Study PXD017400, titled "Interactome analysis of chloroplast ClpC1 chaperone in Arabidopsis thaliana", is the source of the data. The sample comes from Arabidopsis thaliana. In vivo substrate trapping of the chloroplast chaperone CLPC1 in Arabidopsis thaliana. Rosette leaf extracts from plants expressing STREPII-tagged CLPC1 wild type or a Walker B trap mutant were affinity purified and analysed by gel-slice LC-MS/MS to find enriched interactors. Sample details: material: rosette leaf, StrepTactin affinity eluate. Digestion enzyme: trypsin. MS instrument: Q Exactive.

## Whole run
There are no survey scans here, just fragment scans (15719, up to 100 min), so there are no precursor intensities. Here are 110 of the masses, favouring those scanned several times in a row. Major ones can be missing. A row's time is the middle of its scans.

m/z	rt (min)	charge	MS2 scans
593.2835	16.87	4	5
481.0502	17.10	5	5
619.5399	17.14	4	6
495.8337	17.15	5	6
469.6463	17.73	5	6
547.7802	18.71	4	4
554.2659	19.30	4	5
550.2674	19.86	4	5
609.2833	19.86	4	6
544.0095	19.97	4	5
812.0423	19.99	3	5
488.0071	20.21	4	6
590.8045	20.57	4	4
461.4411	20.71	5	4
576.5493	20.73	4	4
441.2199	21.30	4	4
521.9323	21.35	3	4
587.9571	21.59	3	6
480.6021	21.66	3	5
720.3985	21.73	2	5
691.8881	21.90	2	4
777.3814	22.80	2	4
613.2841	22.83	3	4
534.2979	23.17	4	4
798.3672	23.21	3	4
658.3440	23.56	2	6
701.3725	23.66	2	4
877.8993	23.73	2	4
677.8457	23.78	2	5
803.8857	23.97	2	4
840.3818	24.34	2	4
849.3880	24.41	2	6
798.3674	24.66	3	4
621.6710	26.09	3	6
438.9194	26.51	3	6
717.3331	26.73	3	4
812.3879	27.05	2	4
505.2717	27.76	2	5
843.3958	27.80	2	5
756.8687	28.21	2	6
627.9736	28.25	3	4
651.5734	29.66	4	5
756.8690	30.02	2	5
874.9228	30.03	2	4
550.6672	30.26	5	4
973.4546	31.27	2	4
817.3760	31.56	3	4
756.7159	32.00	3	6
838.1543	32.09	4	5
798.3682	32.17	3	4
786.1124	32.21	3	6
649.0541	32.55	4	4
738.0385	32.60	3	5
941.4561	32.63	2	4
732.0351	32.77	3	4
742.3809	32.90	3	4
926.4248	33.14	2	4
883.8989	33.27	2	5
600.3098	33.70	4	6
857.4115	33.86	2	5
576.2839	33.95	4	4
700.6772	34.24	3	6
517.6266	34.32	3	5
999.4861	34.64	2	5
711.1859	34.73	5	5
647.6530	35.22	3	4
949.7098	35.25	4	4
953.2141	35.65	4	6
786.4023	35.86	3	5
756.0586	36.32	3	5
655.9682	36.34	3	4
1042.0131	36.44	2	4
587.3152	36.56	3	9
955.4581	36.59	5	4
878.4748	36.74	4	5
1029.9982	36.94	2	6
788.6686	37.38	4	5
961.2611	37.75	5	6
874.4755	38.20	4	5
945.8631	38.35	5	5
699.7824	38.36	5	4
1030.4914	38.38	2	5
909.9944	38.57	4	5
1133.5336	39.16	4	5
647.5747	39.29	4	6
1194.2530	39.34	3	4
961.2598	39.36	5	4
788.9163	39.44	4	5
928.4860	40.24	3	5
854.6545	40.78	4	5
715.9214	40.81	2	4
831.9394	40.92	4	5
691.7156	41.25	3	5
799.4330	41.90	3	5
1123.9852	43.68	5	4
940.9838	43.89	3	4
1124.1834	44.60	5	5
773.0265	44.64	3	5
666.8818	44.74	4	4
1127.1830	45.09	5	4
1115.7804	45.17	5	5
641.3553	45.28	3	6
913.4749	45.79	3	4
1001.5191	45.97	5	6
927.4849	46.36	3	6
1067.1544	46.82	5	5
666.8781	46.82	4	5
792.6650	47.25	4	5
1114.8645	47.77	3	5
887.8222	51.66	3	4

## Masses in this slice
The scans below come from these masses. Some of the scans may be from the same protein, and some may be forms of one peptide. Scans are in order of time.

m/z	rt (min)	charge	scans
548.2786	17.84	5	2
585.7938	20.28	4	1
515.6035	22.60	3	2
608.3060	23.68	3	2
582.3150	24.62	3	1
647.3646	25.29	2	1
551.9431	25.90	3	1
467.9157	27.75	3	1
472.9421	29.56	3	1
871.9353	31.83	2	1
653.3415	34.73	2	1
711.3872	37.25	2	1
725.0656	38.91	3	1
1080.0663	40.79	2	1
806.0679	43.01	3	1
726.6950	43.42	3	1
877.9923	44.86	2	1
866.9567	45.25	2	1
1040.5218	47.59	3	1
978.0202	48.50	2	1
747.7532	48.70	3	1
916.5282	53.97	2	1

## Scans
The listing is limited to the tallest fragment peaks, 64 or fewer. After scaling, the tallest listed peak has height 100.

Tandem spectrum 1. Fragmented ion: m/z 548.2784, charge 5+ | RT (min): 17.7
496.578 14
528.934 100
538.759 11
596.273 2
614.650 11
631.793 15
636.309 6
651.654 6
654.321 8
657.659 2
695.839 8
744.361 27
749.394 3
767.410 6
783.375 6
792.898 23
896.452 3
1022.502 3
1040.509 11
Annotation: [(538.759, "y11^2+"), (596.273, "y12^2+ +D"), (631.793, "y13^2+ +A"), (695.839, "y14^2+ +K"), (744.361, "y15^2+ +P"), (496.578, "y15^3+"), (792.898, "y16^2+ +P"), (528.934, "y16^3+"), (614.650, "y19^3+ +SGI"), (657.659, "y20^3+ +E"), (654.321, "b7"), (767.410, "b8 +L"), (896.452, "b9 +E"), (1040.509, "b11 +SG"), (636.309, "b7-H2O"), (749.394, "b8-H2O"), (1022.502, "b11-H2O")]
Shortlist:
1. IGTHGTSLESGIPPKADGSEGRPSSSGR	90%
From: Brefeldin A-inhibited guanine nucleotide-exchange protein 5 (BIG5, F4IXW2)

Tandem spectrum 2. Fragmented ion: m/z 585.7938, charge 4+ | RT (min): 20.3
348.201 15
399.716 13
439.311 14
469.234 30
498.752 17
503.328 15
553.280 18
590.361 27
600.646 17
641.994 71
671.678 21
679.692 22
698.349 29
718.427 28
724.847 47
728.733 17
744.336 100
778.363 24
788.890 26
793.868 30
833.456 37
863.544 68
Annotation: [(503.328, "y4"), (590.361, "y5 +S"), (718.427, "y6 +Q"), (833.456, "y7 +D"), (553.280, "y10^2+ +GSQ"), (724.847, "y14^2+"), (788.890, "y15^2+ +K"), (641.994, "y18^3+ +YAL"), (679.692, "y19^3+ +L")]
Shortlist:
1. SSELYALKGGNDGSQDQSSLKR	90%
From: UDP-glucose:glycoprotein glucosyltransferase (UGGT, Q0WL80)

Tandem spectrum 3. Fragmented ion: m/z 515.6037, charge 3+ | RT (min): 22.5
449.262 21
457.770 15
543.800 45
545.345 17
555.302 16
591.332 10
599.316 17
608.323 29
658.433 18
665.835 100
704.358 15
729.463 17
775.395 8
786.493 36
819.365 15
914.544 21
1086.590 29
Annotation: [(545.345, "y4"), (658.433, "y5 +L"), (729.463, "y6 +A"), (786.493, "y7 +G"), (914.544, "y8 +Q"), (457.770, "y8^2+"), (1086.590, "y10 +GD"), (543.800, "y10^2+"), (608.323, "y11^2+ +E"), (665.835, "y12^2+ +D"), (449.262, "y8-NH3^2+"), (599.316, "y11-H2O^2+")]
Shortlist:
1. TLDEGDQGALKEIR	99%
From: Alpha-glucan water dikinase 1, chloroplastic (GWD1, Q9SAC6)

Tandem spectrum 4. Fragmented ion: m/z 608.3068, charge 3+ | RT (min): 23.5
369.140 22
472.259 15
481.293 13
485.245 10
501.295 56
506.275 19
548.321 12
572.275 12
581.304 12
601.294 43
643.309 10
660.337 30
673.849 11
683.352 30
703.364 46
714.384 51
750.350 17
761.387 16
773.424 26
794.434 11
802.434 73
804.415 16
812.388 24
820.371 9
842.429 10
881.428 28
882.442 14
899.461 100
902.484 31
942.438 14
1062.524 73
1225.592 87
Annotation: [(472.259, "y4"), (601.294, "y5 +E"), (714.384, "y6 +I"), (842.429, "y7 +Q"), (899.461, "y8 +G"), (1062.524, "y9 +Y"), (1225.592, "y10 +Y"), (761.387, "b6"), (882.442, "y8-NH3"), (581.304, "b5-NH3")]
Shortlist:
1. IQEQVYYGQIESHTK	99%
From: UDP-glucose:glycoprotein glucosyltransferase (UGGT, Q0WL80)

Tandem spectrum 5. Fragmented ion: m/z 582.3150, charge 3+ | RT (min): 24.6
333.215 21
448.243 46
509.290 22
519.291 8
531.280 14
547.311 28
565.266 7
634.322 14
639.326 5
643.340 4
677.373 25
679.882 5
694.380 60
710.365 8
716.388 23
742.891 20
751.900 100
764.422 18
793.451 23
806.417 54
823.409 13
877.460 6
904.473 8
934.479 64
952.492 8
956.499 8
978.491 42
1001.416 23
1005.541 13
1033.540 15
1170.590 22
Annotation: [(333.215, "y3 +SVK"), (448.243, "y4 +N(+0.98)"), (547.311, "y5 +V"), (694.380, "y6 +F"), (793.451, "y7 +V"), (716.388, "y13^2+"), (751.900, "y14^2+ +A"), (952.492, "b9"), (904.473, "y8-NH3"), (509.290, "b5-H2O"), (677.373, "b7-H2O"), (806.417, "b8-H2O"), (934.479, "b9-H2O"), (1033.540, "b10-H2O")]
Shortlist:
1. ELAGRPAEQVFVN(+0.98)SVK	90%
From: Brefeldin A-inhibited guanine nucleotide-exchange protein 5 (BIG5, F4IXW2)

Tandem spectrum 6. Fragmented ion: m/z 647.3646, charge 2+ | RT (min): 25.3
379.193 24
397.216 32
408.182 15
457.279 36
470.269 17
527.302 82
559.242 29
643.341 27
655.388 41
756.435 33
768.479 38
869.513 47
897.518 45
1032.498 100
Annotation: [(470.269, "y4"), (527.302, "y5 +G"), (655.388, "y6 +K"), (768.479, "y7 +L"), (897.518, "y8 +E"), (397.216, "b4"), (379.193, "b4-H2O")]
Shortlist:
1. (-17.03)-QVSVELKGPPTR	90%
From: F13K23.5 protein (F13K23.5, Q9LPW9)

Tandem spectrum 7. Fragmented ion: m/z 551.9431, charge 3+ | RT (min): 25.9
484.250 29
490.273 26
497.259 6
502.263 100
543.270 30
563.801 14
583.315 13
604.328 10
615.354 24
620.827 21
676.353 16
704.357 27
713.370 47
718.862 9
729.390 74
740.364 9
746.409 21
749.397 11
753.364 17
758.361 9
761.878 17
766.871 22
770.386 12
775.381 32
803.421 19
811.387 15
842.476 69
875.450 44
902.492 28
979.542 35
Annotation: [(502.263, "y4"), (615.354, "y5 +L"), (729.390, "y6 +N"), (842.476, "y7 +I"), (979.542, "y8 +H"), (490.273, "y8^2+"), (563.801, "y9^2+ +F"), (620.827, "y10^2+ +N"), (713.370, "y12^2+ +GQ"), (770.386, "y13^2+ +N"), (740.364, "b13^2+"), (484.250, "y4-H2O"), (676.353, "y11-NH3^2+"), (704.357, "y12-H2O^2+"), (761.878, "y13-NH3^2+")]
Shortlist:
1. NNGQNFHINLPTER	99%
From: Alpha-glucan water dikinase 1, chloroplastic (GWD1, Q9SAC6)

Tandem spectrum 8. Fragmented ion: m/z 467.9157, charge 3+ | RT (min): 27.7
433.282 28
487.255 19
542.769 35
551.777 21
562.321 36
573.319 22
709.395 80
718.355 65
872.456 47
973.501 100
Annotation: [(433.282, "y4"), (562.321, "y5 +E"), (709.395, "y6 +F"), (872.456, "y7 +Y"), (973.501, "y8 +T"), (487.255, "y8^2+"), (551.777, "y9^2+ +E"), (542.769, "y9-H2O^2+")]
Shortlist:
1. SLVETYFESAKK	99%
From: UPF0496 protein At3g28290 (At3g28290, P0DI78)

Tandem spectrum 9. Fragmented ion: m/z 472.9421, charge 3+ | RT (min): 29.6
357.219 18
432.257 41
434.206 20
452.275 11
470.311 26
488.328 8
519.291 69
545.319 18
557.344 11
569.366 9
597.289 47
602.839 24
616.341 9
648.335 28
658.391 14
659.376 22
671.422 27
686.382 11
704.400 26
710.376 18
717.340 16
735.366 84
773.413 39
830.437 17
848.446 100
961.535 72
Annotation: [(432.257, "y4"), (519.291, "y5 +S"), (648.335, "y6 +E"), (735.366, "y7 +S"), (848.446, "y8 +L"), (961.535, "y9 +L"), (545.319, "y10^2+ +K"), (602.839, "y11^2+ +D"), (659.376, "y12^2+ +L"), (569.366, "b5"), (830.437, "y8-H2O")]
Shortlist:
1. VLDKLLSESGLSR	99%
From: UDP-glucose:glycoprotein glucosyltransferase (UGGT, Q0WL80)

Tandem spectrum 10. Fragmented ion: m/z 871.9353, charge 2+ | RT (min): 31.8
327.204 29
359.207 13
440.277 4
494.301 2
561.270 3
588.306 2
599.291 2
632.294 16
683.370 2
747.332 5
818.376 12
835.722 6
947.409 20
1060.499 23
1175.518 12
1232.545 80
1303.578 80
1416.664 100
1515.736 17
Annotation: [(359.207, "y3 +SPR"), (561.270, "y5 +SD"), (632.294, "y6 +A"), (747.332, "y7 +D"), (818.376, "y8 +A"), (947.409, "y9 +E"), (1060.499, "y10 +I"), (1175.518, "y11 +D"), (1232.545, "y12 +G"), (1303.578, "y13 +A"), (1416.664, "y14 +L"), (1515.736, "y15 +V"), (327.204, "b3 +NLV"), (683.370, "b7"), (494.301, "b5-NH3")]
Shortlist:
1. NLVLAGDIEADASDSPR	99%
From: Brefeldin A-inhibited guanine nucleotide-exchange protein 5 (BIG5, F4IXW2)

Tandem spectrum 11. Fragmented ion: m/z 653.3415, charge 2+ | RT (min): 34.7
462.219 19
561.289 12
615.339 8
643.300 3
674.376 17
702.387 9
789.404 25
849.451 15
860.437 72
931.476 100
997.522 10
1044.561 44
Annotation: [(462.219, "y4"), (561.289, "y5 +V"), (674.376, "y6 +L"), (789.404, "y7 +D"), (860.437, "y8 +A"), (931.476, "y9 +A"), (1044.561, "y10 +I")]
Shortlist:
1. FNIAADLVDEAK	99%
From: Alpha-glucan water dikinase 1, chloroplastic (GWD1, Q9SAC6)

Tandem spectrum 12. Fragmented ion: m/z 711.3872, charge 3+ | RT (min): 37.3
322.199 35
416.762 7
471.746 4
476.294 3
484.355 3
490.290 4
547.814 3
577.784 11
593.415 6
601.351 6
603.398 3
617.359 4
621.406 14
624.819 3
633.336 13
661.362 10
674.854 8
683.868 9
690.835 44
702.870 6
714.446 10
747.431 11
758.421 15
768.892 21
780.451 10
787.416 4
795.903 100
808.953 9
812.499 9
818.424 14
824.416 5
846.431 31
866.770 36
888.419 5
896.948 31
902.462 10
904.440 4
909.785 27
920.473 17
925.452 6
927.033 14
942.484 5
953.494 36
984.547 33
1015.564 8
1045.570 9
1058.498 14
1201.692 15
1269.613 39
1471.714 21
Annotation: [(942.484, "y7"), (471.746, "y7^2+"), (577.784, "y9^2+ +PD"), (690.835, "y11^2+ +PE"), (795.903, "y13^2+ +PL"), (846.431, "y14^2+ +T"), (896.948, "y15^2+ +T"), (953.494, "y16^2+ +L"), (925.452, "y7-NH3"), (621.406, "b6-H2O")]
Shortlist:
1. LLLTTPLPEPDSYRVDFR	90%
From: UDP-glucose:glycoprotein glucosyltransferase (UGGT, Q0WL80)

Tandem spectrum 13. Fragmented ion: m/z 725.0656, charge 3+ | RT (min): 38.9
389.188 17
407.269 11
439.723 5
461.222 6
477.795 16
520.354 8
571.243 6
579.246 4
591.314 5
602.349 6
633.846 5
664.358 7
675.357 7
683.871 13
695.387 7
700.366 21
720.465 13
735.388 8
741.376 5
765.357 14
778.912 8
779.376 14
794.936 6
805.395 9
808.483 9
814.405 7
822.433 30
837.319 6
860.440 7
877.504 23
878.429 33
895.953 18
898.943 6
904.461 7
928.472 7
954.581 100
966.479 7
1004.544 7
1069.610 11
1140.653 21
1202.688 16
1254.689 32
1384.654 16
Annotation: [(407.269, "y3 +FIK"), (520.354, "y4 +L"), (720.465, "y6 +SL"), (954.581, "y8 +PH"), (477.795, "y8^2+"), (1069.610, "y9 +D"), (1140.653, "y10 +A"), (1254.689, "y11 +N"), (735.388, "y13^2+ +SQ"), (778.912, "y14^2+ +S"), (822.433, "y15^2+ +S"), (895.953, "y16^2+ +F"), (695.387, "internal-PHSLLF")]
Shortlist:
1. LGVLFSSSQNADPHSLLFIK	99%
From: UDP-glucose:glycoprotein glucosyltransferase (UGGT, Q0WL80)

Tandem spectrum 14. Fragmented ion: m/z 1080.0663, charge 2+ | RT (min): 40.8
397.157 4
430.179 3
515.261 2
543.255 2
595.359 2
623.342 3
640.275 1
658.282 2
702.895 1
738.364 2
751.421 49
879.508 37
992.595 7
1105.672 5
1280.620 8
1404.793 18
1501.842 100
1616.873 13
Annotation: [(879.508, "y8"), (992.595, "y9 +L"), (1105.672, "y10 +I"), (1404.793, "y13 +PSD"), (702.895, "y13^2+"), (1501.842, "y14 +P"), (751.421, "y14^2+"), (1616.873, "y15 +D"), (430.179, "b4"), (543.255, "b5 +L"), (658.282, "b6 +D"), (1280.620, "b12"), (640.275, "b6-H2O"), (515.261, "a5"), (623.342, "internal-PPSDIL")]
Shortlist:
1. GGEWLDPPSDILPPNSLPVR	90%
From: Alpha-glucan water dikinase 1, chloroplastic (GWD1, Q9SAC6)

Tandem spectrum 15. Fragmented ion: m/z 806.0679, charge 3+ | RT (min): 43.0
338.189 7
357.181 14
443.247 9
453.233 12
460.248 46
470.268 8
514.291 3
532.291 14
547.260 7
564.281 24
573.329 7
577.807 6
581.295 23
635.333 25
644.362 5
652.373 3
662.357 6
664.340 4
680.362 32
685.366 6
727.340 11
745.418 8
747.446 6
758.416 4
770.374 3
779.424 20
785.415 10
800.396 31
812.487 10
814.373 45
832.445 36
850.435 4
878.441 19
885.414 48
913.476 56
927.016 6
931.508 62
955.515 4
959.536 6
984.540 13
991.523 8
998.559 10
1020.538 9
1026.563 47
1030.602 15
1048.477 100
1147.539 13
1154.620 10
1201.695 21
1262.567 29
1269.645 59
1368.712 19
Annotation: [(564.281, "y4"), (727.340, "y5 +Y"), (814.373, "y6 +S"), (885.414, "y7 +A"), (1048.477, "y8 +Y"), (1147.539, "y9 +V"), (1262.567, "y10 +D"), (685.366, "b6"), (800.396, "b7 +D"), (913.476, "b8 +L"), (1026.563, "b9 +L"), (1154.620, "b10 +Q"), (577.807, "b10^2+"), (1269.645, "b11 +D"), (635.333, "b11^2+"), (1368.712, "b12 +V"), (547.260, "y4-NH3"), (998.559, "a9"), (357.181, "internal-LQD")]
Shortlist:
1. AQDRLTDLLQDVYASYPEYR	99%
From: Alpha-glucan water dikinase 1, chloroplastic (GWD1, Q9SAC6)

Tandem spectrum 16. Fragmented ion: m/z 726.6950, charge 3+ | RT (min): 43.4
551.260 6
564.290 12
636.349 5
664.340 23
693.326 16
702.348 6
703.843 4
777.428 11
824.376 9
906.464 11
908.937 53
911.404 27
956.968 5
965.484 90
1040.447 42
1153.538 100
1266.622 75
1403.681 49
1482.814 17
Annotation: [(564.290, "y4"), (693.326, "y5 +E"), (824.376, "y6 +M"), (911.404, "y7 +S"), (1040.447, "y8 +E"), (1153.538, "y9 +L"), (1266.622, "y10 +L"), (1403.681, "y11 +H"), (702.348, "y11^2+"), (908.937, "y15^2+"), (965.484, "y16^2+ +L"), (956.968, "y16-NH3^2+")]
Shortlist:
1. TFLGQDLHLLESMEFNQR	99%
From: UDP-glucose:glycoprotein glucosyltransferase (UGGT, Q0WL80)

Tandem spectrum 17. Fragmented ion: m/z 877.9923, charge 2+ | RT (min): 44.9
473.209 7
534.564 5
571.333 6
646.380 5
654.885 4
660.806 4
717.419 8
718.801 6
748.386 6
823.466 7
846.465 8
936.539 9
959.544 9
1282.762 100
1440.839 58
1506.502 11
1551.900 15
Annotation: [(646.380, "y6"), (717.419, "y7 +A"), (846.465, "y8 +E"), (959.544, "y9 +L"), (1282.762, "y12 +PLL"), (1440.839, "y14 +GT"), (473.209, "b4")]
Shortlist:
1. WQGTPLLLEAGELISK	90%
From: UDP-glucose:glycoprotein glucosyltransferase (UGGT, Q0WL80)

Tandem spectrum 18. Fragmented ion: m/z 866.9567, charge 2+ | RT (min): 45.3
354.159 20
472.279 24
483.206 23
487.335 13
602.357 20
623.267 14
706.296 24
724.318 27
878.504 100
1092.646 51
Annotation: [(487.335, "y4"), (602.357, "y5 +D"), (878.504, "y7 +YL"), (1092.646, "y9 +TI"), (354.159, "b3 +(-17.03)-QEL"), (483.206, "b4 +E"), (623.267, "b6-H2O"), (724.318, "b7-H2O")]
Shortlist:
1. (-17.03)-QELEGTTIYLDVLQK	90%
From: Brefeldin A-inhibited guanine nucleotide-exchange protein 5 (BIG5, F4IXW2)

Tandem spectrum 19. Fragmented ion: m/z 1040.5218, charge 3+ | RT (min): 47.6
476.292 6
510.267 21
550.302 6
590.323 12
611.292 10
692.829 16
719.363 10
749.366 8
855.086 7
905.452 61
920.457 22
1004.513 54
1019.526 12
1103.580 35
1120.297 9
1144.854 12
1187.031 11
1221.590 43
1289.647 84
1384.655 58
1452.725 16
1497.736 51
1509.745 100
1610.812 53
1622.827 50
Annotation: [(476.292, "y4"), (590.323, "y5 +N"), (719.363, "y6 +E"), (905.452, "y7 +W"), (1004.513, "y8 +V"), (1103.580, "y9 +V"), (1289.647, "y11 +GE"), (1452.725, "y12 +Y"), (1509.745, "y13 +G"), (1622.827, "y14 +I"), (550.302, "b5"), (920.457, "b8 +NQQ"), (1019.526, "b9 +V"), (510.267, "b9^2+"), (1221.590, "b11 +SD"), (611.292, "b11^2+"), (1384.655, "b12 +Y"), (692.829, "b12^2+"), (1497.736, "b13 +I"), (749.366, "b13^2+"), (1610.812, "b14 +I")]
Shortlist:
1. HLAEVNQQVSDYIIGYGEVVWENSTLR	99%
From: UPF0496 protein At3g28290 (At3g28290, P0DI78)

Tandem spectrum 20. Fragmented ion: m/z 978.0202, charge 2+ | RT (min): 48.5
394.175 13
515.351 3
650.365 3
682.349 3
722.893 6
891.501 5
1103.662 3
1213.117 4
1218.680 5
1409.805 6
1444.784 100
Annotation: [(650.365, "y5"), (891.501, "y7 +QI"), (1103.662, "y9 +LV"), (1218.680, "y10 +D"), (1444.784, "y12 +PE"), (722.893, "y12^2+"), (394.175, "b4-H2O")]
Shortlist:
1. (-17.03)-QNVSVPEDLVQIQAYLR	90%
From: Alpha-glucan water dikinase 1, chloroplastic (GWD1, Q9SAC6)

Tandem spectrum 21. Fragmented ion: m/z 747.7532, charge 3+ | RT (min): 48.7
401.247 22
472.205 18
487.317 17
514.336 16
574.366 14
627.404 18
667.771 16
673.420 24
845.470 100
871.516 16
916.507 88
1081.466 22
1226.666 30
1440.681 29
Annotation: [(487.317, "y5"), (574.366, "y6 +S"), (673.420, "y7 +V"), (845.470, "y9 +GD"), (916.507, "y10 +A"), (401.247, "b4"), (627.404, "b6 +IL"), (1226.666, "b11"), (472.205, "internal-QLDD")]
Shortlist:
1. LSSIILQQLDDVAGDVSGLAVK	90%
From: Cullin-associated NEDD8-dissociated protein 1 (CAND1, Q8L5Y6)

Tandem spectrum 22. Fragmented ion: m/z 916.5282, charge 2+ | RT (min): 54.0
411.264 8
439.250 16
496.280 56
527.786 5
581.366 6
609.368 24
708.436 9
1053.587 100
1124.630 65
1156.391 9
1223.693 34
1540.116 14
Annotation: [(1053.587, "y9"), (1124.630, "y10 +A"), (1223.693, "y11 +V"), (439.250, "b4"), (496.280, "b5 +G"), (609.368, "b6 +L"), (708.436, "b7 +V"), (411.264, "a4"), (581.366, "a6")]
Shortlist:
1. (-17.03)-QTLLGLVAPPELVEELK	90%
From: Alpha-glucan water dikinase 1, chloroplastic (GWD1, Q9SAC6)

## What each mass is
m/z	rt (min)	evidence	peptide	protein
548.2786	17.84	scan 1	IGTHGTSLESGIPPKADGSEGRPSSSGR	BIG5
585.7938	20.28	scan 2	SSELYALKGGNDGSQDQSSLKR	UGGT
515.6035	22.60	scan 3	TLDEGDQGALKEIR	GWD1
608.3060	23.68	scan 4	IQEQVYYGQIESHTK	UGGT
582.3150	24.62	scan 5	ELAGRPAEQVFVN(+0.98)SVK	BIG5
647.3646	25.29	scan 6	(-17.03)-QVSVELKGPPTR	F13K23.5
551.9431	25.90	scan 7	NNGQNFHINLPTER	GWD1
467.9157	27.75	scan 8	SLVETYFESAKK	At3g28290
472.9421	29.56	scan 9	VLDKLLSESGLSR	UGGT
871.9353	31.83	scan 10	NLVLAGDIEADASDSPR	BIG5
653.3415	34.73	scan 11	FNIAADLVDEAK	GWD1
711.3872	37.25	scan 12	LLLTTPLPEPDSYRVDFR	UGGT
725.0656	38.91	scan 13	LGVLFSSSQNADPHSLLFIK	UGGT
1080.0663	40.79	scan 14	GGEWLDPPSDILPPNSLPVR	GWD1
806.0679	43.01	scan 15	AQDRLTDLLQDVYASYPEYR	GWD1
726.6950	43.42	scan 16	TFLGQDLHLLESMEFNQR	UGGT
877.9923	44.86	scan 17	WQGTPLLLEAGELISK	UGGT
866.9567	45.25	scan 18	(-17.03)-QELEGTTIYLDVLQK	BIG5
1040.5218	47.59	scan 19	HLAEVNQQVSDYIIGYGEVVWENSTLR	At3g28290
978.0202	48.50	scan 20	(-17.03)-QNVSVPEDLVQIQAYLR	GWD1
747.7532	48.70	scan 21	LSSIILQQLDDVAGDVSGLAVK	CAND1
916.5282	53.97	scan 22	(-17.03)-QTLLGLVAPPELVEELK	GWD1

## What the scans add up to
- Scans 1, 5, 10 and 18: 4 peptides of Brefeldin A-inhibited guanine nucleotide-exchange protein 5 (BIG5, F4IXW2). These scans cover residues 973-988, 1404-1420, 1442-1469 and 1609-1623 of its 1739 residues.
- Scans 2, 4, 9, 12, 13, 16 and 17: 7 peptides of UDP-glucose:glycoprotein glucosyltransferase (UGGT, Q0WL80). These scans cover residues 41-56, 438-455, 690-717, 797-816, 928-945 and 1199-1220 of its 1613 residues.
- Scans 3, 7, 11, 14, 15, 20 and 22: 7 peptides of Alpha-glucan water dikinase 1, chloroplastic (GWD1, Q9SAC6). These scans cover residues 190-203, 207-223, 402-421, 516-527, 565-584 and 1146-1176 of its 1399 residues.
- Scans 8 and 19: 2 peptides of UPF0496 protein At3g28290 (At3g28290, P0DI78). These scans cover residues 69-107 of its 385 residues.